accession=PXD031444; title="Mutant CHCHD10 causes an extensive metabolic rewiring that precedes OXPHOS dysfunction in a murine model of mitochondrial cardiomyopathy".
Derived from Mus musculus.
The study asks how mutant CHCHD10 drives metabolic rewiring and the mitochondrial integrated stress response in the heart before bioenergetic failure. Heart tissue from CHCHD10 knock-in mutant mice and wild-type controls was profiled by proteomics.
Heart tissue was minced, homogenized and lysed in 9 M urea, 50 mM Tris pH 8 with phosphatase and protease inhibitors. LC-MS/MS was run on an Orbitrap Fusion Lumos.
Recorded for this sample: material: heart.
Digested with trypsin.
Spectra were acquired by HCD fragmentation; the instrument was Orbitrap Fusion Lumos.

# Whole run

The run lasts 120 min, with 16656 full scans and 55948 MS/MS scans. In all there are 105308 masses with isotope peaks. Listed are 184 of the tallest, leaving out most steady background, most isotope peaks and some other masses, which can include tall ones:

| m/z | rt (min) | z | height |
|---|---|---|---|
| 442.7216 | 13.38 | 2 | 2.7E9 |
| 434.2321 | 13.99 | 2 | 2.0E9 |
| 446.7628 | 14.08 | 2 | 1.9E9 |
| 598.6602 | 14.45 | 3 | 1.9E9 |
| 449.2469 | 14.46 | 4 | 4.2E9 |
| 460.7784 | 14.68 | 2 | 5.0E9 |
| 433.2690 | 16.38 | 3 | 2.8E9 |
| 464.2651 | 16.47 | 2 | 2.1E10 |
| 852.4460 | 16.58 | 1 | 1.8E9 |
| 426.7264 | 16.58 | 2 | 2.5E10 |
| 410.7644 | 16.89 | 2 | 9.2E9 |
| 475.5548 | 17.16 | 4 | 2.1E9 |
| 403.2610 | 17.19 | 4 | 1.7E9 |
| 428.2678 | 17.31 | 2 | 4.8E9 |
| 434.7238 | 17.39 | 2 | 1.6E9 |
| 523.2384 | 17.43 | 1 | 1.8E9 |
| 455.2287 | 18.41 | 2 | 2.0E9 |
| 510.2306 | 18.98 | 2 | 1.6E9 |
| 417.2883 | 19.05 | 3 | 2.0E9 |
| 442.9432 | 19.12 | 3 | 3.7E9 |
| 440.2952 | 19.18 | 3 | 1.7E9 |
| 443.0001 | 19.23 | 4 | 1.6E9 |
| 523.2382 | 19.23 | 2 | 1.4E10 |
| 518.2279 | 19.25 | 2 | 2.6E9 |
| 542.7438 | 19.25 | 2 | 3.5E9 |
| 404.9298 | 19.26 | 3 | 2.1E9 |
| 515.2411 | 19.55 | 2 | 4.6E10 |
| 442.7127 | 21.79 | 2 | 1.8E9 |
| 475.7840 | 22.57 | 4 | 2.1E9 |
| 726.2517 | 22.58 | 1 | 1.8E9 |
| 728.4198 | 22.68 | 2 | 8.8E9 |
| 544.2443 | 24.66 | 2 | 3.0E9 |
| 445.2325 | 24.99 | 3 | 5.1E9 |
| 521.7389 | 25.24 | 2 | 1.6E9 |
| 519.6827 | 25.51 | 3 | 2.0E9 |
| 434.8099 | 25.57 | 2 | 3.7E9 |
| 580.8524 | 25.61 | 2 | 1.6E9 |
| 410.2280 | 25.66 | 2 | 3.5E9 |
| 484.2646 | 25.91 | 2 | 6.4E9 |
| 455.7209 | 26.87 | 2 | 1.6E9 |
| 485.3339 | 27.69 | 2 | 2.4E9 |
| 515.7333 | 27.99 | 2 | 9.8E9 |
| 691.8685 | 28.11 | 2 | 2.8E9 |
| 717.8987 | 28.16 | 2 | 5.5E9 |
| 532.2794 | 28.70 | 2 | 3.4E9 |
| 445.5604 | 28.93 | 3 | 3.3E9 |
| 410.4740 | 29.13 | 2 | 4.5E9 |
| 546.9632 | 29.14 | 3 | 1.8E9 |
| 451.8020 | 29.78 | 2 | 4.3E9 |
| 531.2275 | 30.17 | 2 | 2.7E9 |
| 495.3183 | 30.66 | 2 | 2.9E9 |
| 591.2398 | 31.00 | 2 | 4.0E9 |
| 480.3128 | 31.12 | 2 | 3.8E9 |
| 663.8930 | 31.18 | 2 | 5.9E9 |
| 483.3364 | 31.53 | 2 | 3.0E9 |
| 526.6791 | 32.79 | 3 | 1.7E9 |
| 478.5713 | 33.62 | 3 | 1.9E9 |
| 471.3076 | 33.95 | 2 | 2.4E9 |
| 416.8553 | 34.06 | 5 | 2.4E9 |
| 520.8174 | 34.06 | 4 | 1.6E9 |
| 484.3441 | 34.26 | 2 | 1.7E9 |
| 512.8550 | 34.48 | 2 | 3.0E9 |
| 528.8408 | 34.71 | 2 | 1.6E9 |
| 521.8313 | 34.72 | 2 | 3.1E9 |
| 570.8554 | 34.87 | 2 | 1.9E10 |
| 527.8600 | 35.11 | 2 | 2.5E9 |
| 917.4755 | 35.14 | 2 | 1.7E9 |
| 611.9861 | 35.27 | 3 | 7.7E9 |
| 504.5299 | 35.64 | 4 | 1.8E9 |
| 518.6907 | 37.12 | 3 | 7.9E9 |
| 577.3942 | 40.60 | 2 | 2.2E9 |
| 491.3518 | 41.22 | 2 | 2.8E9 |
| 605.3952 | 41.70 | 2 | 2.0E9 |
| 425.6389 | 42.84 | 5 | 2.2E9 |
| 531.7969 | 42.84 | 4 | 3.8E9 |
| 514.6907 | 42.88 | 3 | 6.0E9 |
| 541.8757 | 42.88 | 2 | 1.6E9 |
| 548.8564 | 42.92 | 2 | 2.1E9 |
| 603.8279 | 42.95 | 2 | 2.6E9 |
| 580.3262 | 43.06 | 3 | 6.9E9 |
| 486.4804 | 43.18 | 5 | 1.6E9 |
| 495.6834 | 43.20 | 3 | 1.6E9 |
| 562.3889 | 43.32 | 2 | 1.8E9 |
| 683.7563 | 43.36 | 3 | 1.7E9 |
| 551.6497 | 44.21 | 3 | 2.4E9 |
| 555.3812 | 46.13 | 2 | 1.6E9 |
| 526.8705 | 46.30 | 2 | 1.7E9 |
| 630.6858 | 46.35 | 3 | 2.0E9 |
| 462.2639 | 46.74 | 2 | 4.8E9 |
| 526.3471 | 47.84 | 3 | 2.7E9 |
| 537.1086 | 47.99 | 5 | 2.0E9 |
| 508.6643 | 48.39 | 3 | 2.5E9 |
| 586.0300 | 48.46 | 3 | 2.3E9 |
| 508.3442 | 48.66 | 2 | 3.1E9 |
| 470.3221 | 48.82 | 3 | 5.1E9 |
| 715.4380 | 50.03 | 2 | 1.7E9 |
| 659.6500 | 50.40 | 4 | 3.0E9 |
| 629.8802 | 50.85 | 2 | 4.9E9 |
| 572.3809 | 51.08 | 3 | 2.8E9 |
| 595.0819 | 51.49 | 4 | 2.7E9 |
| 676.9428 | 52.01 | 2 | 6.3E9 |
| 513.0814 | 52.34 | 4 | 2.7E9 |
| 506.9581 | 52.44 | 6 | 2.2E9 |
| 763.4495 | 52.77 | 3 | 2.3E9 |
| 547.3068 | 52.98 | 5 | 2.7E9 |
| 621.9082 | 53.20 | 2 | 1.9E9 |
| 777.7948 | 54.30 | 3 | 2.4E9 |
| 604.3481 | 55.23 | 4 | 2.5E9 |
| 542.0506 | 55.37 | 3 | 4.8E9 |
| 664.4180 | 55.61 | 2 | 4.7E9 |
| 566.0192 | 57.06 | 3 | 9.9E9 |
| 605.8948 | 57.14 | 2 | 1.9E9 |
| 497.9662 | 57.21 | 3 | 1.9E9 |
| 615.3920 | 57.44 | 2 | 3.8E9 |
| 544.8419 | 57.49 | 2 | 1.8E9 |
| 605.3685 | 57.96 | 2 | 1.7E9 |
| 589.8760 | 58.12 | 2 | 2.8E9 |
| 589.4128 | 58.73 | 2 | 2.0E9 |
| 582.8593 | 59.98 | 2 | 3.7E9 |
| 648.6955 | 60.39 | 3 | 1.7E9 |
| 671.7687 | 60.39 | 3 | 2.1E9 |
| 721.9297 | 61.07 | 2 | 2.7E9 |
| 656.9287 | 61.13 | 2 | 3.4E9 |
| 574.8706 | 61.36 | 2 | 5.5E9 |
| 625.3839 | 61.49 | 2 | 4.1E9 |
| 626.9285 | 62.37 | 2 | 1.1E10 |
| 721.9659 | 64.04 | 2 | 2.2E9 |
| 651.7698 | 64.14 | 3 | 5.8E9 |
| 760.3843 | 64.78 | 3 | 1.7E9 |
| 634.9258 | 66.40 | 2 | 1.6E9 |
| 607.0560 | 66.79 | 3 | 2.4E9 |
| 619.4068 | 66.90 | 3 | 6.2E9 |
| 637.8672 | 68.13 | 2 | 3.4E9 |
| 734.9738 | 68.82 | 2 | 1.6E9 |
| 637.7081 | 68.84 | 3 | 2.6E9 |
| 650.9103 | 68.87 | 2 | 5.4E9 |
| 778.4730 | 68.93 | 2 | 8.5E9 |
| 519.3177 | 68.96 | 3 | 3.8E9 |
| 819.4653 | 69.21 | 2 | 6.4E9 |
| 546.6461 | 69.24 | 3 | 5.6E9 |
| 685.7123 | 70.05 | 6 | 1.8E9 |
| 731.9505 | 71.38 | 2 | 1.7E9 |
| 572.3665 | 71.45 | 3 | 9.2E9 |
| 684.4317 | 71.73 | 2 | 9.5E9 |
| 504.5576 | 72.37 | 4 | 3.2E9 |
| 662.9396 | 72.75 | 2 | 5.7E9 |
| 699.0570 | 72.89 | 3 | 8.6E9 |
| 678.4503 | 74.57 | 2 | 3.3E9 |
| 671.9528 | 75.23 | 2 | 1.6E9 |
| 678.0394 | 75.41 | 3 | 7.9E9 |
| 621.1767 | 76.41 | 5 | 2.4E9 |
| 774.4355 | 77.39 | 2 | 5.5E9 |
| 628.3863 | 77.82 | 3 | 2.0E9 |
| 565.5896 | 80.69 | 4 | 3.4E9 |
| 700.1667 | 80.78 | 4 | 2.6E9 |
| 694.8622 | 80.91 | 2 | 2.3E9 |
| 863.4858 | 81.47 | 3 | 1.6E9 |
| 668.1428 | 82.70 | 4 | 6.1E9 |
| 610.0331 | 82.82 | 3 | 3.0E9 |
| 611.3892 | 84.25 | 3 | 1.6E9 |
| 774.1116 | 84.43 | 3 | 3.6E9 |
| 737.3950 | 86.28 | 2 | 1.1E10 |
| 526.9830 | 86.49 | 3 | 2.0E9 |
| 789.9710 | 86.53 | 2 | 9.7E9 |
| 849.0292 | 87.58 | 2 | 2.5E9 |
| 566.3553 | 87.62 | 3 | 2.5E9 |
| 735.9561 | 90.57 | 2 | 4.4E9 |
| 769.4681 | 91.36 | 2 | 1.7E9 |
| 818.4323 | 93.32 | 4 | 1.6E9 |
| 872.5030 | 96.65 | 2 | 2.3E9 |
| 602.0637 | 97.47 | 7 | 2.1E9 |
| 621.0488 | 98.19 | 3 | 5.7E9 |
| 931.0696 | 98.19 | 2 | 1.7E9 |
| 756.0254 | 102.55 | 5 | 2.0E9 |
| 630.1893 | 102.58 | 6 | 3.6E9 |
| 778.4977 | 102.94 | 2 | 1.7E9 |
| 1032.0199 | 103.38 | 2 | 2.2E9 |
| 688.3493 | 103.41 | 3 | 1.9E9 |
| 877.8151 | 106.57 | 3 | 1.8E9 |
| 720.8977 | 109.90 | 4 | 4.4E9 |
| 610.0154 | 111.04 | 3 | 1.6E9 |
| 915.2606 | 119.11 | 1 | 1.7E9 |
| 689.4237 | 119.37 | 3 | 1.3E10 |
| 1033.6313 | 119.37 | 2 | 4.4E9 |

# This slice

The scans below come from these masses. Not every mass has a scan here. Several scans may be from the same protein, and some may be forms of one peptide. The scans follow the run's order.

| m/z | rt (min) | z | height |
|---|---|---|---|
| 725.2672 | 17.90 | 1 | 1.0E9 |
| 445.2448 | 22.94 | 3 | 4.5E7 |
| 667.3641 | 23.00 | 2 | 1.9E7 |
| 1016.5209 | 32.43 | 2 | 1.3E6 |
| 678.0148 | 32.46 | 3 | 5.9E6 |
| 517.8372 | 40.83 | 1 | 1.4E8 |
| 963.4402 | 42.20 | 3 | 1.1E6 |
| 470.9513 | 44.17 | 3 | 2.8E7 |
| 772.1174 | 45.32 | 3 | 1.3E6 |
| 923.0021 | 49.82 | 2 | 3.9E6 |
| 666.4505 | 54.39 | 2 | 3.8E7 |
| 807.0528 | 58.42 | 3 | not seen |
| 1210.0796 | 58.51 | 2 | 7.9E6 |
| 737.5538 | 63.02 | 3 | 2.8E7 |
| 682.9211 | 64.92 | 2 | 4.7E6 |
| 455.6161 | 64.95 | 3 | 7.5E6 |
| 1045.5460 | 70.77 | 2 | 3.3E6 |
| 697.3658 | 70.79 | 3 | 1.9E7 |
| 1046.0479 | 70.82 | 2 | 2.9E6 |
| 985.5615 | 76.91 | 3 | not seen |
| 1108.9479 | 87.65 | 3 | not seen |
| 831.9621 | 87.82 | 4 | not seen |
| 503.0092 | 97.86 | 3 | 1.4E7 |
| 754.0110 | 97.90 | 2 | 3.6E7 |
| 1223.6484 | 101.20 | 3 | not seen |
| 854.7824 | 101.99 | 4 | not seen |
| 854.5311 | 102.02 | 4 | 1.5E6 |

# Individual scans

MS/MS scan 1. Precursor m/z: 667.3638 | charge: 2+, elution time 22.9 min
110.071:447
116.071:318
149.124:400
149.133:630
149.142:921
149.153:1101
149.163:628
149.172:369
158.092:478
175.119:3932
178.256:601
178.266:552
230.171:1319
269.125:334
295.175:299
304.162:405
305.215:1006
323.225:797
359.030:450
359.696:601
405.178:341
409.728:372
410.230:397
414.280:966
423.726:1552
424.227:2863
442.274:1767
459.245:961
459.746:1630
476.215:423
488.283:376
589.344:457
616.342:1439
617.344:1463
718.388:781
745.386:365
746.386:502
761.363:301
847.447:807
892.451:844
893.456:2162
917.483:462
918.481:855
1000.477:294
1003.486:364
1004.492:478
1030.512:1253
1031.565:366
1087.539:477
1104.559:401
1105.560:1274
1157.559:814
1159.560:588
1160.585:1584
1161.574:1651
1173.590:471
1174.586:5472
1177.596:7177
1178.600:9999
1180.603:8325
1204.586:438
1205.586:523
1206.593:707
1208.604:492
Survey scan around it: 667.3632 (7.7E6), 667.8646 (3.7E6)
Fragment ions: y1 +R = 175.119, y2 +E = 304.162, y4 +AI = 488.283, y5 +Q = 616.342, y6 +E = 745.386, y7 +F = 892.451, b1 +[TMTpro]-H = 442.274, b2 +F = 589.344, b3 +E = 718.388, b4²⁺ +Q = 423.726, b5 +A = 917.483, b5²⁺ = 459.245, y1-NH3 = 158.092, a1 = 414.280, imm(H) = 110.071, cleaved tag = 305.215
Candidate peptides:
1. [TMTpro]-HFEQAIER [99%]

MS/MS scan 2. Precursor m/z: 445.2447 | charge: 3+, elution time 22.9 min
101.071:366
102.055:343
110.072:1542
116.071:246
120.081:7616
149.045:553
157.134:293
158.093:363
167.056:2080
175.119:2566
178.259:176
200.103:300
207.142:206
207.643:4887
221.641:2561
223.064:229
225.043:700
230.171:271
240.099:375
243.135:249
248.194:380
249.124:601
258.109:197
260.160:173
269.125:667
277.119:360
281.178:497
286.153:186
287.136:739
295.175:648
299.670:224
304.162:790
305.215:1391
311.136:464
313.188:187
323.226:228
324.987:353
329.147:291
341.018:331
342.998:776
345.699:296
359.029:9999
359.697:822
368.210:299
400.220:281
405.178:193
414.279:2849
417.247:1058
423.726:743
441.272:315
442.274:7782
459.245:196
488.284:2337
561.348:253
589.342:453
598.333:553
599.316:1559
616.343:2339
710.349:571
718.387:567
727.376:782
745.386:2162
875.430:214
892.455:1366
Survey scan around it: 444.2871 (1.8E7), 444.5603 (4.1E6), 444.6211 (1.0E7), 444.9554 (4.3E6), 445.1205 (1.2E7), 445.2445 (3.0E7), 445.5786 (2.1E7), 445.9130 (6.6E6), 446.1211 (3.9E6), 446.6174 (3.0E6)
Same neutral mass as scan 1, at another charge and at about the same time. Shared peaks include scan 1's b4²⁺, b5²⁺, y1, y2, y4, y5, y6 and y7.
Fragment ions: y1 +R = 175.119, y2 +E = 304.162, y3 +I = 417.247, y4 +A = 488.284, y5 +Q = 616.343, y6 +E = 745.386, y7 +F = 892.455, b1 +[TMTpro]-H = 442.274, b1²⁺ = 221.641, b2 +F = 589.342, b2²⁺ = 295.175, b3 +E = 718.387, b3²⁺ = 359.697, b4²⁺ +Q = 423.726, b5²⁺ +A = 459.245, y1-NH3 = 158.093, y2-H2O = 286.153, y2-NH3 = 287.136, y3-NH3 = 400.220, y5-H2O = 598.333, y5-NH3 = 599.316, y5-H2O²⁺ = 299.670, y6-H2O = 727.376, y7-NH3 = 875.430, a1 = 414.279, a2 = 561.348, internal QA = 200.103, internal EQ-H2O = 240.099, internal IE = 243.135, internal FE-CO = 249.124, internal EQ = 258.109, internal FE = 277.119, internal EQA-H2O = 311.136, internal QAI = 313.188, internal EQA = 329.147, internal FEQ = 405.178, imm(Q) = 101.071, imm(E) = 102.055, imm(H) = 110.072, imm(F) = 120.081, cleaved tag = 305.215
Candidate peptides:
1. [TMTpro]-HFEQAIER [99%]

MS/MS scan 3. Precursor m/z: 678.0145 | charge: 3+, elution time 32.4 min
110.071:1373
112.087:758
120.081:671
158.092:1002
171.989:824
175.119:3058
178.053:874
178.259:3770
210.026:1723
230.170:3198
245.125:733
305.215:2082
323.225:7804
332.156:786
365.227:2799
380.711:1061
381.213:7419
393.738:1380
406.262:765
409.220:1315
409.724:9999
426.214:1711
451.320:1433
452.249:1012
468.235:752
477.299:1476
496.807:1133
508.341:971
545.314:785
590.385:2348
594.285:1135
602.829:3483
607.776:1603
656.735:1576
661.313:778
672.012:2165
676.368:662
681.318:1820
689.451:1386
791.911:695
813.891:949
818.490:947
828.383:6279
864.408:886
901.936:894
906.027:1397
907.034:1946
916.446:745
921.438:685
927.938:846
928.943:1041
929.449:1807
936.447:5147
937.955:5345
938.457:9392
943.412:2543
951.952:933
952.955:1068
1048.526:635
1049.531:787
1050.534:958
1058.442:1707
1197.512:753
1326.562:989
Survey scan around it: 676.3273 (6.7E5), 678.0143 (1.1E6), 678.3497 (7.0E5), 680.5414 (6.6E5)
Fragment ions: y1 +R = 175.119, y6 = 594.285, y7 +S = 681.318, y8 +F = 828.383, y9 +D = 943.412, y10 +D = 1058.442, y11²⁺ +R = 607.776, y15²⁺ = 813.891, b1 +[TMTpro]-T = 406.262, b2 +A = 477.299, b3 +L = 590.385, b4 +V = 689.451, b5 +E = 818.490, b7²⁺ +RD = 545.314, b8²⁺ +D = 602.829, b9²⁺ +F = 676.368, b12²⁺ +SSG = 791.911, y1-NH3 = 158.092, y2-NH3 = 245.125, y3-NH3 = 332.156, y11-NH3 = 1197.512, y12-NH3 = 1326.562, precursor-H2O³⁺ = 672.012, imm(R-NH3) = 112.087, imm(F) = 120.081, cleaved tag = 305.215
Candidate peptides:
1. [TMTpro]-TALVERDDFSSGTSSR [99%]

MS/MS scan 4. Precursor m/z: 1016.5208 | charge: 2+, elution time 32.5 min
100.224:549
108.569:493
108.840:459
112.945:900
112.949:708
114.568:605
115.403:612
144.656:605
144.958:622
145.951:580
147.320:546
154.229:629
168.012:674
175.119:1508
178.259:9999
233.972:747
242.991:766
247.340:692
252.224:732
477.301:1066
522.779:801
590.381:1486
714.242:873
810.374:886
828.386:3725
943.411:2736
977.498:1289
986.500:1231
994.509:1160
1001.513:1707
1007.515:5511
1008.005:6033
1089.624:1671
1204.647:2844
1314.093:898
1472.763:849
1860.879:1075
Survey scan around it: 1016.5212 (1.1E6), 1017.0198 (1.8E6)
Same neutral mass as scan 3, at another charge and at about the same time. Recurring here: scan 3's b2, b3, y1, y8 and y9.
Fragment ions: y1 +R = 175.119, y8 = 828.386, y9 +D = 943.411, b2 +[TMTpro]-TA = 477.301, b3 +L = 590.381, b7 = 1089.624, b8 +D = 1204.647, y8-H2O = 810.374, precursor-H2O²⁺ = 1007.515, precursor-NH3²⁺ = 1008.005
Candidate peptides:
1. [TMTpro]-TALVERDDFSSGTSSR [90%]

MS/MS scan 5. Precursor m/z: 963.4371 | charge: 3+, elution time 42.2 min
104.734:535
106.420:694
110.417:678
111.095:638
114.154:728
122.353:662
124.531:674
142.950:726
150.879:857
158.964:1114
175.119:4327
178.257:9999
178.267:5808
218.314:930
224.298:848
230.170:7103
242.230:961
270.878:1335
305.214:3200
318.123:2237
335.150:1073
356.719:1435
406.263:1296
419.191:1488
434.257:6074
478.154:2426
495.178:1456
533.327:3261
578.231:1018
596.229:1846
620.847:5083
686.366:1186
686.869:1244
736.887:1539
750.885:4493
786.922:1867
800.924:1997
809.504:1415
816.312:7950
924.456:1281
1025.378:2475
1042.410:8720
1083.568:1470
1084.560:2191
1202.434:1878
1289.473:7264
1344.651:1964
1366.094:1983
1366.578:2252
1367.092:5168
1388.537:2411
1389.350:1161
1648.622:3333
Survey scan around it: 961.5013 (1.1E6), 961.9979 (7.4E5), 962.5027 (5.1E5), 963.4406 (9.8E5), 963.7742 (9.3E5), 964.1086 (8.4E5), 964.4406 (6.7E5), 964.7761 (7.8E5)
Fragment ions: y1 +R = 175.119, y2 +C[Carbamidomethyl] = 335.150, y3 +C[Carbamidomethyl] = 495.178, y4 +T = 596.229, y6 +GY = 816.312, y8 +PE = 1042.410, y9 +C[Carbamidomethyl] = 1202.434, y10 +S = 1289.473, y11 +V = 1388.537, y13 +ME = 1648.622, b1 +[TMTpro]-E = 434.257, b2 +V = 533.327, b5²⁺ +K[TMTpro]C[Carbamidomethyl]D = 620.847, b6²⁺ +M = 686.366, b7²⁺ +E = 750.885, y2-NH3 = 318.123, y3-NH3 = 478.154, y8-NH3 = 1025.378, a1 = 406.263, cleaved tag = 305.214, b6²⁺ iso1 = 686.869
Candidate peptides:
1. [TMTpro]-EVK[TMTpro]C[Carbamidomethyl]DMEVSC[Carbamidomethyl]PEGYTC[Carbamidomethyl]C[Carbamidomethyl]R [99%]

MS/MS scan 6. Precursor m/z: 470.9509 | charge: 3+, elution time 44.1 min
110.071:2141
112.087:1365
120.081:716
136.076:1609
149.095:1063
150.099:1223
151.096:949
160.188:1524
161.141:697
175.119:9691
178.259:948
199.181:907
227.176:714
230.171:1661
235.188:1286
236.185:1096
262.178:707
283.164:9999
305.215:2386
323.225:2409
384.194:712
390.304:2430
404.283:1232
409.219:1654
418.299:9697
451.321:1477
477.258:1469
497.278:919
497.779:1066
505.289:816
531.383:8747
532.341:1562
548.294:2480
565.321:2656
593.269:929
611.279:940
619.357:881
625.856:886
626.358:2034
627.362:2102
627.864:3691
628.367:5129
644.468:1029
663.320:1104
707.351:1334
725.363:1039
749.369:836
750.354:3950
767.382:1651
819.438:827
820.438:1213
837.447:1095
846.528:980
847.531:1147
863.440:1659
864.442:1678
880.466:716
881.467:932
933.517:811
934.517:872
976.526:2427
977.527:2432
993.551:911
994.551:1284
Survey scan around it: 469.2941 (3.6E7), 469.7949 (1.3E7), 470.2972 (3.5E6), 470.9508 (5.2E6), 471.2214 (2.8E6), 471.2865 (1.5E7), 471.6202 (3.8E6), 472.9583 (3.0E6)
Fragment ions: y1 +R = 175.119, y4 +AYR = 565.321, y4²⁺ = 283.164, y6 +SD = 767.382, y6²⁺ = 384.194, y7 +I = 880.466, y8 +L = 993.551, y8²⁺ = 497.278, b1 +[TMTpro]-I = 418.299, b2 +L = 531.383, b3 +I = 644.468, b5 +SD = 846.528, y3-NH3 = 477.258, y4-NH3 = 548.294, y5-NH3 = 663.320, y6-H2O = 749.369, y6-NH3 = 750.354, y7-NH3 = 863.440, y8-NH3 = 976.526, a1 = 390.304, internal LI-CO = 199.181, internal LI = 227.176, imm(R-NH3) = 112.087, imm(Y) = 136.076, cleaved tag = 305.215, y8²⁺ iso1 = 497.779, y7-NH3 iso1 = 864.442, y8-NH3 iso1 = 977.527
Candidate peptides:
1. [TMTpro]-ILISDAYRR [99%]

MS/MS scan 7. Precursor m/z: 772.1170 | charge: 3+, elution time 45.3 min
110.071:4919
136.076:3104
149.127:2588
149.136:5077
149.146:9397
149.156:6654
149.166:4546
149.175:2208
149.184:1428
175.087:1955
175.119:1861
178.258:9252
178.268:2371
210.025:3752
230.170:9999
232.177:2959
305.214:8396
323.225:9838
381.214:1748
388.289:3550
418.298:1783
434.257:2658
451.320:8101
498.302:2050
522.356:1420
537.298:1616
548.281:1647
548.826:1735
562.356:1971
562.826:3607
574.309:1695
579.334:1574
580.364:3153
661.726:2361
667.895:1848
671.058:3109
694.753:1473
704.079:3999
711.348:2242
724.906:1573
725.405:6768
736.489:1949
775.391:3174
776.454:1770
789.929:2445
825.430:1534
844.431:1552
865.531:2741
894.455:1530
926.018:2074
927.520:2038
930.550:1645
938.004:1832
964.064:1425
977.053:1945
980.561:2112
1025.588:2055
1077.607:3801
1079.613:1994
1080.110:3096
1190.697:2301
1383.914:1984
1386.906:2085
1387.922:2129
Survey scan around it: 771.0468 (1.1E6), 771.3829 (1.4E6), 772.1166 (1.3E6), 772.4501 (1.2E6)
Fragment ions: y4 = 736.489, y5 +E = 865.531, y6 +N[Deamidated] = 980.561, y8 +PL = 1190.697, b1 +[TMTpro]-E = 434.257, b3²⁺ +K[TMTpro]E = 498.302, b4²⁺ +E = 562.826, b6²⁺ +PL = 667.895, b7²⁺ +N[Deamidated] = 725.405, b8²⁺ +E = 789.929, cleaved tag = 305.214
Candidate peptides:
1. [TMTpro]-EK[TMTpro]EEPLN[Deamidated]EK[TMTpro]VVS [90%]

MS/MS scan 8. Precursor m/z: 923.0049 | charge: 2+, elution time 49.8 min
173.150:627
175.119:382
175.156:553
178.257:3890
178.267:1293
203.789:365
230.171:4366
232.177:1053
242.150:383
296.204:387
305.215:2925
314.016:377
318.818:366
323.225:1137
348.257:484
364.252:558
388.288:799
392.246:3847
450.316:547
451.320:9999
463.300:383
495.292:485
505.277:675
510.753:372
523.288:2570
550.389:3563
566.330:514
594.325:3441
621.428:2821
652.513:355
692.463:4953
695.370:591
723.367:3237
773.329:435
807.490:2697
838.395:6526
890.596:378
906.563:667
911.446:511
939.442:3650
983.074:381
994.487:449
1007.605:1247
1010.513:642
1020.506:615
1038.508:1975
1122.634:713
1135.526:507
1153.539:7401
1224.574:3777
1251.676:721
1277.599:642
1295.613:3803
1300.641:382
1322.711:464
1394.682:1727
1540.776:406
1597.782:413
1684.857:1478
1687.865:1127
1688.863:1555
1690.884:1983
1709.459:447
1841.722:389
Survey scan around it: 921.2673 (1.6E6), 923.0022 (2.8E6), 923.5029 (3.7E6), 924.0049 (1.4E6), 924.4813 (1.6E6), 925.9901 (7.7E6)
Fragment ions: y1 +K[TMTpro] = 451.320, y2 +V = 550.389, y3 +A = 621.428, y4 +A = 692.463, y5 +D = 807.490, y6 +V = 906.563, y7 +T = 1007.605, y8 +D = 1122.634, y9 +E = 1251.676, y10 +A = 1322.711, b1 +[TMTpro]-S = 392.246, b2 +M = 523.288, b3 +A = 594.325, b4 +E = 723.367, b5 +D = 838.395, b6 +T = 939.442, b7 +V = 1038.508, b8 +D = 1153.539, b9 +A = 1224.574, b10 +A = 1295.613, b11 +V = 1394.682, b2-H2O = 505.277, b7-H2O = 1020.506, b8-H2O = 1135.526, b10-H2O = 1277.599, a1 = 364.252, a2 = 495.292, a3 = 566.330, a4 = 695.370, a6 = 911.446, a7 = 1010.513, internal AAV = 242.150, cleaved tag = 305.215
Candidate peptides:
1. [TMTpro]-SMAEDTVDAAVK[TMTpro] [99%]

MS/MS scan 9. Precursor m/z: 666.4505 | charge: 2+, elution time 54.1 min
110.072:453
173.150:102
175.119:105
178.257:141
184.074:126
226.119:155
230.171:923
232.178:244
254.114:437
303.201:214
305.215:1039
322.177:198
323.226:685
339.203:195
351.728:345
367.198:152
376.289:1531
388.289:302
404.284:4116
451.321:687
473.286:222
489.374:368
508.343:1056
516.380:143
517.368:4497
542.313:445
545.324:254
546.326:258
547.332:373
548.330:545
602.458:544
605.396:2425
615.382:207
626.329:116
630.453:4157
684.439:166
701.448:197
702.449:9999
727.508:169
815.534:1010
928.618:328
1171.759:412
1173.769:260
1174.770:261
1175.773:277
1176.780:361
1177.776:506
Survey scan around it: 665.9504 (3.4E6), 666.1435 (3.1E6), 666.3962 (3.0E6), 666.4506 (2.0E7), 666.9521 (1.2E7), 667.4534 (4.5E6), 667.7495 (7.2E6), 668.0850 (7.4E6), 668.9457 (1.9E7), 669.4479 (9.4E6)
Fragment ions: y1 +K[TMTpro] = 451.321, y2 +G = 508.343, y3 +P = 605.396, y4 +P = 702.449, y4²⁺ = 351.728, y5 +L = 815.534, y6 +I = 928.618, b1 +[TMTpro]-V = 404.284, b2 +I = 517.368, b3 +L = 630.453, b4 +P = 727.508, y4-H2O = 684.439, a1 = 376.289, a2 = 489.374, a3 = 602.458, cleaved tag = 305.215
Candidate peptides:
1. [TMTpro]-VILPPGK[TMTpro] [99%]

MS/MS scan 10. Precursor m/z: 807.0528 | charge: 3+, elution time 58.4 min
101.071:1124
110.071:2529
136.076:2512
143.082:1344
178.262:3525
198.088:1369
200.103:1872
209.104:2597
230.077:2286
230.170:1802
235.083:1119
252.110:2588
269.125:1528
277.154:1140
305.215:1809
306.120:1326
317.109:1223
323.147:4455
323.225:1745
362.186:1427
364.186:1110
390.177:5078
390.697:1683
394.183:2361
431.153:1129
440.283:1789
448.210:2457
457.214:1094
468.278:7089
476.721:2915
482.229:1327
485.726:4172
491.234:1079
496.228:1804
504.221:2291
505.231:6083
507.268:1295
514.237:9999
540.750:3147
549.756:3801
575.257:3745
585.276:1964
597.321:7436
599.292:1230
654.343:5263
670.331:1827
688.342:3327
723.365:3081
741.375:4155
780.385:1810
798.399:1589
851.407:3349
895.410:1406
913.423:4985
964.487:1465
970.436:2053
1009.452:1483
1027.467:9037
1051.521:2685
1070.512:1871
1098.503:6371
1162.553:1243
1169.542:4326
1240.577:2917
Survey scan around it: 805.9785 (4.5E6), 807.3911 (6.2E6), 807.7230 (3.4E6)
Fragment ions: y3 +HAY = 390.177, y4 +N = 504.221, y5 +A = 575.257, y6 +I = 688.342, y7 +Y = 851.407, y8 +L = 964.487, y9 +S = 1051.521, b1 +[TMTpro]-Y = 468.278, b2 +E = 597.321, b3 +G = 654.343, b4 +S = 741.375, b5 +G = 798.399, b6 +D = 913.423, b7 +G = 970.436, b8 +G = 1027.467, b9 +A = 1098.503, b10 +A = 1169.542, b11 +A = 1240.577, y10-NH3 = 1162.553, b4-H2O = 723.365, b5-H2O = 780.385, b6-H2O = 895.410, b8-H2O = 1009.452, a1 = 440.283, a9 = 1070.512, internal AA = 143.082, internal AQ = 200.103, internal HA = 209.104, internal GDG = 230.077, internal NH = 252.110, internal LY = 277.154, internal GSGD = 317.109, internal ANH = 323.147, internal SLY = 364.186, internal ANHA = 394.183, imm(Q) = 101.071, imm(H) = 110.071, imm(Y) = 136.076, cleaved tag = 305.215
Candidate peptides:
1. [TMTpro]-YEGSGDGGAAAQSLYIANHAY [99%]

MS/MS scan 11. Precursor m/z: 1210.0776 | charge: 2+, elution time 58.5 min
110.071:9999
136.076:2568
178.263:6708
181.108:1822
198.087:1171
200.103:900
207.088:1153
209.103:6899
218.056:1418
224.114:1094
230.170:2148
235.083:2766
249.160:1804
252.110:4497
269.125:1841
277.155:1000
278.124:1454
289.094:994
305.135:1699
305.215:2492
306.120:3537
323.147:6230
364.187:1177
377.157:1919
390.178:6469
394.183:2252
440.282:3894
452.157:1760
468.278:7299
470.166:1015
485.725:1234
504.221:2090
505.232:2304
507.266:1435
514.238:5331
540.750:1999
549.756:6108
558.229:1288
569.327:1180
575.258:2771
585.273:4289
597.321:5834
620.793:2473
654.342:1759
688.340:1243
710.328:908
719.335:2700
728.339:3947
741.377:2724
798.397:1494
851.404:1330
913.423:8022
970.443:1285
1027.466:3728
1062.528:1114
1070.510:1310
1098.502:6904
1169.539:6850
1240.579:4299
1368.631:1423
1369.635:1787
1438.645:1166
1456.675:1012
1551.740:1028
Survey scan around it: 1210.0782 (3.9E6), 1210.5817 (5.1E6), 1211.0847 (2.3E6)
Same neutral mass as scan 10, at another charge and at about the same time. The peaks in common include scan 10's b9, b10, b11, y3, y4, y5, y6 and y7.
Fragment ions: y3 +HAY = 390.178, y4 +N = 504.221, y5 +A = 575.258, y6 +I = 688.340, y7 +Y = 851.404, b1 +[TMTpro]-Y = 468.278, b2 +E = 597.321, b3 +G = 654.342, b4 +S = 741.377, b5 +G = 798.397, b6 +D = 913.423, b7 +G = 970.443, b8 +G = 1027.466, b9 +A = 1098.502, b10 +A = 1169.539, b11 +A = 1240.579, b12 +Q = 1368.631, y5-NH3 = 558.229, b13-NH3 = 1438.645, a1 = 440.282, a2 = 569.327, a9 = 1070.510, internal HA-CO = 181.108, internal AQ = 200.103, internal HA = 209.103, internal NH-CO = 224.114, internal LY-CO = 249.160, internal NH = 252.110, internal LY = 277.155, internal ANH = 323.147, internal SLY = 364.187, internal ANHA = 394.183, imm(H) = 110.071, imm(Y) = 136.076, cleaved tag = 305.215, b12 iso1 = 1369.635
Candidate peptides:
1. [TMTpro]-YEGSGDGGAAAQSLYIANHAY [99%]

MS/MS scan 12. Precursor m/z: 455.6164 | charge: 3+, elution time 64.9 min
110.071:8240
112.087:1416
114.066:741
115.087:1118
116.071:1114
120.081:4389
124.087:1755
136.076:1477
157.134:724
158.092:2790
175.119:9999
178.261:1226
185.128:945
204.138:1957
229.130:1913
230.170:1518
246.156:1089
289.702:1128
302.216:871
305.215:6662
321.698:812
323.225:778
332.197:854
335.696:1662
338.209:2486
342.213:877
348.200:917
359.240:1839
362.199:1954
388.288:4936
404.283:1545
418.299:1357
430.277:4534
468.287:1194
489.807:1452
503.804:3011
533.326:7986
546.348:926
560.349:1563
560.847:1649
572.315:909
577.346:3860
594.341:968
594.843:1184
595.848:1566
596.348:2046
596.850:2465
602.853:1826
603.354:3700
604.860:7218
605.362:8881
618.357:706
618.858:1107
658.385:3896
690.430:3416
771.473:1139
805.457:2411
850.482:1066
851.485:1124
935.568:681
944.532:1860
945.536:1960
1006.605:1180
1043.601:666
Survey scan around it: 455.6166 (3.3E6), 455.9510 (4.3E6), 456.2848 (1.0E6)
Fragment ions: y1 +R = 175.119, y2 +A = 246.156, y3 +L = 359.240, y4 +A = 430.277, y5 +F = 577.346, y6 +L = 690.430, y7 +D = 805.457, b1 +[TMTpro]-V = 404.283, b3²⁺ +RD = 338.209, b5 +LF = 935.568, b5²⁺ = 468.287, b6 +A = 1006.605, b6²⁺ = 503.804, b7²⁺ +L = 560.349, y1-NH3 = 158.092, y2-NH3 = 229.130, y3-NH3 = 342.213, y8-NH3 = 944.532, b3-NH3 = 658.385, b4-NH3 = 771.473, internal LFA = 332.197, imm(R-NH3) = 112.087, imm(F) = 120.081, cleaved tag = 305.215, b7²⁺ iso1 = 560.847, y8-NH3 iso1 = 945.536
Candidate peptides:
1. [TMTpro]-VRDLFALAR [99%]

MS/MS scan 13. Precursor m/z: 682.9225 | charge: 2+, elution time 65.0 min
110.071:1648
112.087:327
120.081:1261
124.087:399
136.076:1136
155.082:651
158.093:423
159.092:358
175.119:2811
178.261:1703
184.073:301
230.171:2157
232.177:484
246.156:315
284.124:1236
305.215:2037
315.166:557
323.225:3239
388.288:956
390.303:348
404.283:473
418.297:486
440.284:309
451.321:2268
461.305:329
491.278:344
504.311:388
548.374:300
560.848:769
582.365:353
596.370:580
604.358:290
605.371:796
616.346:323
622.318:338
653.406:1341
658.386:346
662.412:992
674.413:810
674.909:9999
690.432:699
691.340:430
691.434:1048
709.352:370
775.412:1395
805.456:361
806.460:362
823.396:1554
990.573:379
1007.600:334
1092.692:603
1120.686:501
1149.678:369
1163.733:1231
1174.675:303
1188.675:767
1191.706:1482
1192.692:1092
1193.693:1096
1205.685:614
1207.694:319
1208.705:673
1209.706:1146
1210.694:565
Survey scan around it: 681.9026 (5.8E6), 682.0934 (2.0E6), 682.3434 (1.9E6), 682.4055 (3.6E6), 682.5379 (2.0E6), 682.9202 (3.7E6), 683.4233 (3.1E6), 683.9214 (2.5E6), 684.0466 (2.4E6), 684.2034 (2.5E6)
The same neutral mass as scan 12, in a different charge state and at about the same time. Recurring here: scan 12's b1, y1, y2, y6 and y7.
Fragment ions: y1 +R = 175.119, y2 +A = 246.156, y6 = 690.432, y7 +D = 805.456, b1 +[TMTpro]-V = 404.283, y1-NH3 = 158.093, b3-NH3 = 658.386, precursor-NH3²⁺ = 674.413, imm(R-NH3) = 112.087, imm(F) = 120.081, cleaved tag = 305.215, y7 iso1 = 806.460
Candidate peptides:
1. [TMTpro]-VRDLFALAR [90%]

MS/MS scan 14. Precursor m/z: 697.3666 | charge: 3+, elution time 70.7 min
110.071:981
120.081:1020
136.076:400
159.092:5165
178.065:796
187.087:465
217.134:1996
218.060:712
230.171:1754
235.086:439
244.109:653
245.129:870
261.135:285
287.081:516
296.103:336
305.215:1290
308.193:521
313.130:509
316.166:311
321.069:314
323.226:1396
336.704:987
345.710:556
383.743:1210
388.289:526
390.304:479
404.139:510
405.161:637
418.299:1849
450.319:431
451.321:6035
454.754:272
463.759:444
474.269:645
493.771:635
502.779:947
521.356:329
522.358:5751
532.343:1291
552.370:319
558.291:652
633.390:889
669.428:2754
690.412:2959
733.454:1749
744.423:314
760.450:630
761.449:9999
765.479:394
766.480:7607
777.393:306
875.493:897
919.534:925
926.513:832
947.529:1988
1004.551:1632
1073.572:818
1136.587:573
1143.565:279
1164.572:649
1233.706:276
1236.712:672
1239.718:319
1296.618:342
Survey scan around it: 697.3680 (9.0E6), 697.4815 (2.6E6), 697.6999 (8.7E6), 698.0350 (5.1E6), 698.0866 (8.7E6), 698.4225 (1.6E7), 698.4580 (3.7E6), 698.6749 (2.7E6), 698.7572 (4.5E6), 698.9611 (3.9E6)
Fragment ions: y1 +K[TMTpro] = 451.321, y2 +A = 522.358, y3 +F = 669.428, y4 +P = 766.480, y4²⁺ = 383.743, y5 +C[Carbamidomethyl] = 926.513, y5²⁺ = 463.759, y7 +GC[Carbamidomethyl] = 1143.565, b1 +[TMTpro]-L = 418.299, b2 +N = 532.343, b3 +T = 633.390, b4 +G = 690.412, b5 +A = 761.449, b6 +W = 947.529, b7 +G = 1004.551, b8 +C[Carbamidomethyl] = 1164.572, b5-NH3 = 744.423, a1 = 390.304, a5 = 733.454, a6 = 919.534, a8 = 1136.587, internal PF-CO = 217.134, internal GC[Carbamidomethyl] = 218.060, internal WG = 244.109, internal PF = 245.129, internal PFA = 316.166, internal C[Carbamidomethyl]C[Carbamidomethyl] = 321.069, internal WGC[Carbamidomethyl] = 404.139, internal C[Carbamidomethyl]PF = 405.161, imm(F) = 120.081, imm(W) = 159.092, cleaved tag = 305.215
Candidate peptides:
1. [TMTpro]-LNTGAWGC[Carbamidomethyl]C[Carbamidomethyl]PFAK[TMTpro] [99%]

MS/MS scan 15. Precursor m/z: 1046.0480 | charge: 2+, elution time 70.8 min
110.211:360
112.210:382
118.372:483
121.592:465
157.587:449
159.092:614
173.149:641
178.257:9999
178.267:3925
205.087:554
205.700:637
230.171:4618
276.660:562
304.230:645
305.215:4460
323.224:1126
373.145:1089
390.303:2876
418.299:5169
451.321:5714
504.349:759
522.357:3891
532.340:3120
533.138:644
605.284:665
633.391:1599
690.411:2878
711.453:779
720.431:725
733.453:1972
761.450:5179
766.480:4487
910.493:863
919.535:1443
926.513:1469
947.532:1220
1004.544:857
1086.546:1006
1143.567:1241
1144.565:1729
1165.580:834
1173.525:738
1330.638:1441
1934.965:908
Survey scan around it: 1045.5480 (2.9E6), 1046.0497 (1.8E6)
Fragment ions: y1 +K[TMTpro] = 451.321, y2 +A = 522.357, y4 +PF = 766.480, y5 +C[Carbamidomethyl] = 926.513, y6 +C[Carbamidomethyl] = 1086.546, y7 +G = 1143.567, b1 +[TMTpro]-L = 418.299, b2 +N = 532.340, b3 +T = 633.391, b4 +G = 690.411, b5 +A = 761.450, b6 +W = 947.532, b7 +G = 1004.544, a1 = 390.303, a2 = 504.349, a5 = 733.453, a6 = 919.535, imm(W) = 159.092, cleaved tag = 305.215, y7 iso1 = 1144.565
Candidate peptides:
1. [TMTpro]-LNTGAWGC[Carbamidomethyl]C[Carbamidomethyl]PFAK[TMTpro] selected as M+1 [99%]

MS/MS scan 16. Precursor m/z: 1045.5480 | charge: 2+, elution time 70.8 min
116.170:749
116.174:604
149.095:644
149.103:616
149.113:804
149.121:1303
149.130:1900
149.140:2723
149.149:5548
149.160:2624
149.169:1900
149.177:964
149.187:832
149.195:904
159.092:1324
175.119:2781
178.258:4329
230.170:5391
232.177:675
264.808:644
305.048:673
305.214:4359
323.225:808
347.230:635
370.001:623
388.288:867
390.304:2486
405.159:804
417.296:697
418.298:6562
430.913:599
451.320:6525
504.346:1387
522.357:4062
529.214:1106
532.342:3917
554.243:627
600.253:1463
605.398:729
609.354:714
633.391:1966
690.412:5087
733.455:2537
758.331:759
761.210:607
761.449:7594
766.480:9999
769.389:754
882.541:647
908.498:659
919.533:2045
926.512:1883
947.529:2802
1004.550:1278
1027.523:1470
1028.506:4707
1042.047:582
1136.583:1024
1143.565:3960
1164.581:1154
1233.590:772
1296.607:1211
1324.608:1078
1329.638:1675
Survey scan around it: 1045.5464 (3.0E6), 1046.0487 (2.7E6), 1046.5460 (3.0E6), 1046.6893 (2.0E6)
The same neutral mass as scan 14, in a different charge state and at about the same time. Recurring here: scan 14's b6, b7, b8, y1, y2, y4, y5 and y7.
Fragment ions: y1 +K[TMTpro] = 451.320, y2 +A = 522.357, y4 +PF = 766.480, y5 +C[Carbamidomethyl] = 926.512, y7 +GC[Carbamidomethyl] = 1143.565, y8 +W = 1329.638, b1 +[TMTpro]-L = 418.298, b2 +N = 532.342, b3 +T = 633.391, b4 +G = 690.412, b5 +A = 761.449, b6 +W = 947.529, b7 +G = 1004.550, b8 +C[Carbamidomethyl] = 1164.581, b9 +C[Carbamidomethyl] = 1324.608, a1 = 390.304, a2 = 504.346, a3 = 605.398, a5 = 733.455, a6 = 919.533, a8 = 1136.583, internal C[Carbamidomethyl]PF = 405.159, imm(W) = 159.092, cleaved tag = 305.214
Candidate peptides:
1. [TMTpro]-LNTGAWGC[Carbamidomethyl]C[Carbamidomethyl]PFAK[TMTpro] [99%]

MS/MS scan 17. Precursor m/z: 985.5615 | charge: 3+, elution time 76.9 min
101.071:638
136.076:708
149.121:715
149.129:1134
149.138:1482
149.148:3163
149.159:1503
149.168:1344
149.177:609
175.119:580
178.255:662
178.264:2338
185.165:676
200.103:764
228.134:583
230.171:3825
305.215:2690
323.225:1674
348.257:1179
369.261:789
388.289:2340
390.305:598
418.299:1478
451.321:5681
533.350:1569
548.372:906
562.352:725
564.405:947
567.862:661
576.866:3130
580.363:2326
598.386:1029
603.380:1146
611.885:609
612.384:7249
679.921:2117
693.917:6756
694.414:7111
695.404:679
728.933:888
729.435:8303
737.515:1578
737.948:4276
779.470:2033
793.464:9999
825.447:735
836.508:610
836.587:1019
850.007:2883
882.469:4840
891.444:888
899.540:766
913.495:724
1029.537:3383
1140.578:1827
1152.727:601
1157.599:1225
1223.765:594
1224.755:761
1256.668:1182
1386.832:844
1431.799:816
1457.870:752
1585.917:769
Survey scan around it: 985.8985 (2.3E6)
Fragment ions: y1 +K[TMTpro] = 451.321, y2 +E = 580.363, y3 +N = 694.414, y4 +M = 825.447, y5 +G = 882.469, y6 +F = 1029.537, y7 +Q = 1157.599, y8 +V = 1256.668, b1 +[TMTpro]-K[TMTpro] = 737.515, b1²⁺ = 369.261, b2 +V = 836.587, b4²⁺ +TQ = 533.350, b5 +S = 1152.727, b5²⁺ = 576.866, b6 +A = 1223.765, b6²⁺ = 612.384, b7 +Y = 1386.832, b7²⁺ = 693.917, b8 +A = 1457.870, b8²⁺ = 729.435, b9 +Q = 1585.917, b9²⁺ = 793.464, b10²⁺ +I = 850.007, b11²⁺ +V = 899.540, y2-H2O = 562.352, y7-NH3 = 1140.578, b5-H2O²⁺ = 567.862, b6-H2O²⁺ = 603.380, internal AQ = 200.103, internal VQ = 228.134, imm(Q) = 101.071, imm(Y) = 136.076, cleaved tag = 305.215
Candidate peptides:
1. [TMTpro]-K[TMTpro]VTQSAYAQIVQFGMNEK[TMTpro] [99%]

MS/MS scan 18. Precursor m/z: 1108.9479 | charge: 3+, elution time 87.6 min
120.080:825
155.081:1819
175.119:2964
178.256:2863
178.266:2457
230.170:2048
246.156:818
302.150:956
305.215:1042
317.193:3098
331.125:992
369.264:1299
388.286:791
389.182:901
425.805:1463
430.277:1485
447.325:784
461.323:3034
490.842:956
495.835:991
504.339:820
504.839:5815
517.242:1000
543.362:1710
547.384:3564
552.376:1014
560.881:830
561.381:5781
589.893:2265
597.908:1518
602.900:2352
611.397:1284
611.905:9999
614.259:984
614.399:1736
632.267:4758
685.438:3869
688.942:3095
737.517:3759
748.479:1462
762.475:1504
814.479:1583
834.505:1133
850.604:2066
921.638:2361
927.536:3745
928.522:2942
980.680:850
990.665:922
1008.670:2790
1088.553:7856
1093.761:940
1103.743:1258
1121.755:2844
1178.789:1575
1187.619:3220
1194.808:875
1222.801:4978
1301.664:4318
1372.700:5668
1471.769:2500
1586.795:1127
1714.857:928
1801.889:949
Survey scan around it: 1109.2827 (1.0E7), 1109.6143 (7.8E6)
Fragment ions: y1 +R = 175.119, y2 +A = 246.156, y3 +A = 317.193, y4 +I = 430.277, y5 +L = 543.362, y6 +A = 614.399, y7 +A = 685.438, y8 +E = 814.479, y9 +N = 928.522, y10 +C[Carbamidomethyl] = 1088.553, y11 +V = 1187.619, y12 +N = 1301.664, y13 +A = 1372.700, y14 +V = 1471.769, y15 +D = 1586.795, y17 +GA = 1714.857, y18 +S = 1801.889, b1 +[TMTpro]-K[TMTpro] = 737.517, b1²⁺ = 369.264, b2 +L = 850.604, b2²⁺ = 425.805, b3 +A = 921.638, b3²⁺ = 461.323, b4 +S = 1008.670, b4²⁺ = 504.839, b5 +L = 1121.755, b5²⁺ = 561.381, b6 +T = 1222.801, b6²⁺ = 611.905, b8²⁺ +PG = 688.942, b9²⁺ +F = 762.475, b11²⁺ +SG = 834.505, b13²⁺ +AD = 927.536, b4-H2O = 990.665, b4-H2O²⁺ = 495.835, b5-H2O = 1103.743, b5-H2O²⁺ = 552.376, b6-H2O²⁺ = 602.900, a4 = 980.680, a5 = 1093.761, a6 = 1194.808, internal PG = 155.081, internal PGF = 302.150, internal SGAD = 331.125, internal PGFS = 389.182, internal PGFSGA = 517.242, imm(F) = 120.080, cleaved tag = 305.215
Candidate peptides:
1. [TMTpro]-K[TMTpro]LASLTPGFSGADVANVC[Carbamidomethyl]NEAALIAAR [99%]

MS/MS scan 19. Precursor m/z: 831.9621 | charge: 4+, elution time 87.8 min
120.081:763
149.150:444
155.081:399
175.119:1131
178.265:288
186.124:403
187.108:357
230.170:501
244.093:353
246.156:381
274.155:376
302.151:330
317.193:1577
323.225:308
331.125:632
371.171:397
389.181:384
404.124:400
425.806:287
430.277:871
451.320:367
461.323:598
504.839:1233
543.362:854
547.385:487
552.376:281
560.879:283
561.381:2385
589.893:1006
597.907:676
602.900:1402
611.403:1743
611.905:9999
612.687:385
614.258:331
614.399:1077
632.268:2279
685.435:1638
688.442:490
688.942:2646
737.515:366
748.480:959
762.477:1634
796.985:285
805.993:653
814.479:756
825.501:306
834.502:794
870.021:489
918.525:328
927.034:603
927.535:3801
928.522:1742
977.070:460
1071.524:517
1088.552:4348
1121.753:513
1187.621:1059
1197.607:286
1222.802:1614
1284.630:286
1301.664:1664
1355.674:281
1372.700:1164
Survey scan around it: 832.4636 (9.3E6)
Same neutral mass as scan 18, in a different charge state and at about the same time. The peaks in common include that scan's y6, y7, y8, y9, y10, y11, y12 and y13.
Fragment ions: y1 +R = 175.119, y2 +A = 246.156, y3 +A = 317.193, y4 +I = 430.277, y5 +L = 543.362, y6 +A = 614.399, y7 +A = 685.435, y8 +E = 814.479, y9 +N = 928.522, y10 +C[Carbamidomethyl] = 1088.552, y11 +V = 1187.621, y12 +N = 1301.664, y13 +A = 1372.700, b1 +[TMTpro]-K[TMTpro] = 737.515, b2²⁺ +L = 425.806, b3²⁺ +A = 461.323, b4²⁺ +S = 504.839, b5 +L = 1121.753, b5²⁺ = 561.381, b6 +T = 1222.802, b6²⁺ = 611.905, b8²⁺ +PG = 688.942, b9²⁺ +F = 762.477, b10²⁺ +S = 805.993, b11²⁺ +G = 834.502, b12²⁺ +A = 870.021, b13²⁺ +D = 927.535, b14²⁺ +V = 977.070, y10-NH3 = 1071.524, y12-NH3 = 1284.630, y13-NH3 = 1355.674, b5-H2O²⁺ = 552.376, b6-H2O²⁺ = 602.900, b10-H2O²⁺ = 796.985, b11-H2O²⁺ = 825.501, b13-H2O²⁺ = 918.525, internal PG = 155.081, internal NE = 244.093, internal PGF = 302.151, internal SGAD = 331.125, internal PGFS = 389.181, internal C[Carbamidomethyl]NE = 404.124, imm(F) = 120.081
Candidate peptides:
1. [TMTpro]-K[TMTpro]LASLTPGFSGADVANVC[Carbamidomethyl]NEAALIAAR [99%]

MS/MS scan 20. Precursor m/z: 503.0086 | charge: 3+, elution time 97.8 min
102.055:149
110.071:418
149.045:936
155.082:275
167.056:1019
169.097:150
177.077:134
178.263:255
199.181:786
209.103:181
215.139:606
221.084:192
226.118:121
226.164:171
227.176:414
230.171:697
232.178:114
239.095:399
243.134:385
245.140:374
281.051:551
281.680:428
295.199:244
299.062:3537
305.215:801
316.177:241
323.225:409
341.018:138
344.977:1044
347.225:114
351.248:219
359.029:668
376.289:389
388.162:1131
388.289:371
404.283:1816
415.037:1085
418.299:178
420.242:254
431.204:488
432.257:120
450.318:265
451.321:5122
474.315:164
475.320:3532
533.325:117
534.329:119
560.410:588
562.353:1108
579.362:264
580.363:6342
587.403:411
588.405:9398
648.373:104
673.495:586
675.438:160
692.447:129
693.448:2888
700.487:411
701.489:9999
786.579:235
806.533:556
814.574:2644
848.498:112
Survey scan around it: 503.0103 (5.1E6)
Fragment ions: y1 +K[TMTpro] = 451.321, y1²⁺ = 226.164, y2 +E = 580.363, y3 +L = 693.448, y3²⁺ = 347.225, y4 +L = 806.533, b1 +[TMTpro]-V = 404.283, b2 +A = 475.320, b3 +L = 588.405, b4 +L = 701.489, b5 +L = 814.574, y2-H2O = 562.353, y2-H2O²⁺ = 281.680, y3-H2O = 675.438, a1 = 376.289, a3 = 560.410, a4 = 673.495, a5 = 786.579, internal LL-CO = 199.181, internal LE-CO = 215.139, internal LL = 227.176, internal LE = 243.134, imm(E) = 102.055, cleaved tag = 305.215
Candidate peptides:
1. [TMTpro]-VALLLLEK[TMTpro] [99%]

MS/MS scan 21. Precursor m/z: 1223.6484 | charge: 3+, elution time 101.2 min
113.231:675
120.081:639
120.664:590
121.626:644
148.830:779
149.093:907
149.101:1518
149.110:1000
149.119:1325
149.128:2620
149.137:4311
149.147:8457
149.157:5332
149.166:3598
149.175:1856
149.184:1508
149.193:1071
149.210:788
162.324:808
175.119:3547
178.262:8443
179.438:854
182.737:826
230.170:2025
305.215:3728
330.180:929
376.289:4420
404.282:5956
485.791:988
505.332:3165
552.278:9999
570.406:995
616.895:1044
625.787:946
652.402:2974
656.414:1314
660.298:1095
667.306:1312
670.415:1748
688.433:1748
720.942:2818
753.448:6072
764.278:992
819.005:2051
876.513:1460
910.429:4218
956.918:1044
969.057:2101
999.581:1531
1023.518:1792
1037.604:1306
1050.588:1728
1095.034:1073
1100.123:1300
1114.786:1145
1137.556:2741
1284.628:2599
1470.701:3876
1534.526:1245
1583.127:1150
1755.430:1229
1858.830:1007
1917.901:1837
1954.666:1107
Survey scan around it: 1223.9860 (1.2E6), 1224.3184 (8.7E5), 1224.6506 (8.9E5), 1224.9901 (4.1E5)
Fragment ions: y1 +R = 175.119, y4 +TFE = 552.278, y5 +D = 667.306, y8 +GSV = 910.429, y9 +I = 1023.518, y10 +N = 1137.556, y11 +F = 1284.628, y12 +W = 1470.701, y16 = 1917.901, b1 +[TMTpro]-V = 404.282, b2 +T = 505.332, b3 +F = 652.402, b4 +T = 753.448, b7²⁺ +PGK[TMTpro] = 670.415, b8²⁺ +T = 720.942, b10²⁺ +PV = 819.005, b11²⁺ +D = 876.513, b13²⁺ +GQ = 969.057, b14²⁺ +Y = 1050.588, b15²⁺ +V = 1100.123, a1 = 376.289, internal PVDGQY = 660.298, internal TPGK[TMTpro] = 688.433, imm(F) = 120.081, cleaved tag = 305.215
Candidate peptides:
1. [TMTpro]-VTFTPGK[TMTpro]TPVDGQYVWFNIGSVDTFER [99%]

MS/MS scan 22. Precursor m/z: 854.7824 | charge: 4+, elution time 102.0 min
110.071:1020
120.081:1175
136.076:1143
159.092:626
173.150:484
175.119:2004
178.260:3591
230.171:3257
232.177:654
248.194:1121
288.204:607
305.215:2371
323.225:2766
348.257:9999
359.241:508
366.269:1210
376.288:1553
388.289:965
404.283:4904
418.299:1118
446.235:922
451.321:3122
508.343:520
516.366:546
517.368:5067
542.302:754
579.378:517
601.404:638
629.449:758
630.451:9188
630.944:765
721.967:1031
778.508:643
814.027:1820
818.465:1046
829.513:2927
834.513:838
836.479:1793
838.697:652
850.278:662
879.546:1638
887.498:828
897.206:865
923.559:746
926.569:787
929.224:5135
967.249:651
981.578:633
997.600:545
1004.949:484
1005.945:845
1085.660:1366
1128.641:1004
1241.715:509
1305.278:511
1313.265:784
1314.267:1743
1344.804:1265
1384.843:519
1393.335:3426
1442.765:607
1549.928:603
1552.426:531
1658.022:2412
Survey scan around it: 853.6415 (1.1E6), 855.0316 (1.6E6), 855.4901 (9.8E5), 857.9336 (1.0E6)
Fragment ions: y1 +R = 175.119, y2 +L = 288.204, y5 +SLI = 601.404, y12 = 1658.022, y12²⁺ = 829.513, y19²⁺ = 1344.804, y20²⁺ +P = 1393.335, y20³⁺ = 929.224, b1 +[TMTpro]-V = 404.283, b2 +I = 517.368, b3 +L = 630.451, b8²⁺ = 721.967, b9²⁺ +L = 778.508, b10²⁺ +A = 814.027, b11²⁺ +M = 879.546, a1 = 376.288, precursor-NH3⁴⁺ = 850.278, internal PPGK[TMTpro]EL = 926.569, cleaved tag = 305.215
Candidate peptides:
1. [TMTpro]-VILPPGK[TMTpro]ELAMPGEDLK[TMTpro]LSLILR selected as M+1 [99%]

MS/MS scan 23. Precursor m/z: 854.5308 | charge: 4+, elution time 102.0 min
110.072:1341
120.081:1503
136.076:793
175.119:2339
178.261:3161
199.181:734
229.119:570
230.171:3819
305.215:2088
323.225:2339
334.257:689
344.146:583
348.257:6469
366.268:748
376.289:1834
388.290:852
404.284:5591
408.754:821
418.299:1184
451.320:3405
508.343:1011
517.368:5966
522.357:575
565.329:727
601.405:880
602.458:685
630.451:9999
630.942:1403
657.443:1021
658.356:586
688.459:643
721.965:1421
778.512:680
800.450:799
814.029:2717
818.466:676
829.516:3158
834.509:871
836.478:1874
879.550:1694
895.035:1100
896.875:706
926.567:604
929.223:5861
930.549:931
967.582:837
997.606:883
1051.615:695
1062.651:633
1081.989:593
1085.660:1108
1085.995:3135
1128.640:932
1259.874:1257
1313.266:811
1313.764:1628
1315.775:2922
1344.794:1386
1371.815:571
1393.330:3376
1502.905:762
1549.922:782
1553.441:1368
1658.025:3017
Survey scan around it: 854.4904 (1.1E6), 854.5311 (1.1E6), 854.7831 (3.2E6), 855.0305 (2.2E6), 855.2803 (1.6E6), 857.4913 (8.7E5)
Relative to scan 9, the neutral mass is about 2083.21 Da heavier. The peaks in common include scan 9's b1, b2 and b3. Moved by the same mass, divided by the ion's charge: scan 9's y4²⁺ to 1393.330 (y20²⁺ here).
Fragment ions: y1 +R = 175.119, y5 = 601.405, y8 +LK[TMTpro]L = 1259.874, y12 = 1658.025, y12²⁺ = 829.516, y13²⁺ +M = 895.035, y14²⁺ +A = 930.549, y16²⁺ +EL = 1051.615, y19²⁺ +PGK[TMTpro] = 1344.794, y19³⁺ = 896.875, y20²⁺ +P = 1393.330, y20³⁺ = 929.223, b1 +[TMTpro]-V = 404.284, b2 +I = 517.368, b3 +L = 630.451, b7²⁺ = 657.443, b8²⁺ +E = 721.965, b9²⁺ +L = 778.512, b10²⁺ +A = 814.029, b11²⁺ +M = 879.550, a1 = 376.289, a3 = 602.458, internal DL = 229.119, internal PPGK[TMTpro]EL = 926.567, cleaved tag = 305.215
Candidate peptides:
1. [TMTpro]-VILPPGK[TMTpro]ELAMPGEDLK[TMTpro]LSLILR [99%]

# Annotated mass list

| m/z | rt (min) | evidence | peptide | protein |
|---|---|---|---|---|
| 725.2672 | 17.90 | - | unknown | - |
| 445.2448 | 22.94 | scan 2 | [TMTpro]-HFEQAIER | Afg3l2 (or a close relative) |
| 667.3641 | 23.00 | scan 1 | [TMTpro]-HFEQAIER | Afg3l2 (or a close relative) |
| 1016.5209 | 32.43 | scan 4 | [TMTpro]-TALVERDDFSSGTSSR | Gpd2 |
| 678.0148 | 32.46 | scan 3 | [TMTpro]-TALVERDDFSSGTSSR | Gpd2 |
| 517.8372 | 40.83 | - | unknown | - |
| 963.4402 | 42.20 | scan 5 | [TMTpro]-EVK[TMTpro]C[Carbamidomethyl]DMEVSC[Carbamidomethyl]PEGYTC[Carbamidomethyl]C[Carbamidomethyl]R | Grn |
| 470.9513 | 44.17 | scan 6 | [TMTpro]-ILISDAYRR | Afg3l2 |
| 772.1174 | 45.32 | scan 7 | [TMTpro]-EK[TMTpro]EEPLN[Deamidated]EK[TMTpro]VVS | Afg3l2 |
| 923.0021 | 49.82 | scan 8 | [TMTpro]-SMAEDTVDAAVK[TMTpro] | Gpd2 |
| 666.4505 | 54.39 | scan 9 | [TMTpro]-VILPPGK[TMTpro] | Tufm |
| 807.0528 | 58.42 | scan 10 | [TMTpro]-YEGSGDGGAAAQSLYIANHAY | Aldoc |
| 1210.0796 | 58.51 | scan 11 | [TMTpro]-YEGSGDGGAAAQSLYIANHAY | Aldoc |
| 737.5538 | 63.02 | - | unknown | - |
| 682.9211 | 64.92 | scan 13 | [TMTpro]-VRDLFALAR | Afg3l2 |
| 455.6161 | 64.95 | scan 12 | [TMTpro]-VRDLFALAR | Afg3l2 |
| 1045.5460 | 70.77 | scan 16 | [TMTpro]-LNTGAWGC[Carbamidomethyl]C[Carbamidomethyl]PFAK[TMTpro] | Grn |
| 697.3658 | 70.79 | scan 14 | [TMTpro]-LNTGAWGC[Carbamidomethyl]C[Carbamidomethyl]PFAK[TMTpro] | Grn |
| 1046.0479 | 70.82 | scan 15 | [TMTpro]-LNTGAWGC[Carbamidomethyl]C[Carbamidomethyl]PFAK[TMTpro] selected as M+1 | Grn |
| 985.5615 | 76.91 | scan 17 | [TMTpro]-K[TMTpro]VTQSAYAQIVQFGMNEK[TMTpro] | Afg3l2 |
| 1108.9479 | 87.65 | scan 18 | [TMTpro]-K[TMTpro]LASLTPGFSGADVANVC[Carbamidomethyl]NEAALIAAR | Afg3l2 |
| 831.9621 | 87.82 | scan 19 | [TMTpro]-K[TMTpro]LASLTPGFSGADVANVC[Carbamidomethyl]NEAALIAAR | Afg3l2 |
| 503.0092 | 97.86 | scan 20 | [TMTpro]-VALLLLEK[TMTpro] | Afg3l2 (or a close relative) |
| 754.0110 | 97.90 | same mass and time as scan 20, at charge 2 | [TMTpro]-VALLLLEK[TMTpro] | Afg3l2 (or a close relative) |
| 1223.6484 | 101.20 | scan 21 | [TMTpro]-VTFTPGK[TMTpro]TPVDGQYVWFNIGSVDTFER | Afg3l2 |
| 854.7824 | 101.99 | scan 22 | [TMTpro]-VILPPGK[TMTpro]ELAMPGEDLK[TMTpro]LSLILR selected as M+1 | Tufm |
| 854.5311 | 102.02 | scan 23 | [TMTpro]-VILPPGK[TMTpro]ELAMPGEDLK[TMTpro]LSLILR | Tufm |

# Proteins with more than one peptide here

- Scans 1, 2, 6, 7, 12, 13, 17, 18, 19, 20 and 21: 8 peptides of Mitochondrial inner membrane m-AAA protease component AFG3L2 (Afg3l2, Q8JZQ2). These scans cover residues 197-223, 388-396, 507-533, 543-550, 651-668, 702-710, 725-732 and 791-802 of its 802 residues. 2 of the peptides could also come from a close relative.
- Scans 3, 4 and 8: 2 peptides of Glycerol-3-phosphate dehydrogenase, mitochondrial (Gpd2, Q64521). These scans cover residues 95-110 and 442-453 of its 727 residues.
- Scans 5, 14, 15 and 16: 2 peptides of Progranulin (Grn, P28798). These scans cover residues 279-309 of its 589 residues.
- Scans 9, 22 and 23: 2 peptides of Elongation factor Tu, mitochondrial (Tufm, Q8BFR5). These scans cover residues 389-411 of its 452 residues.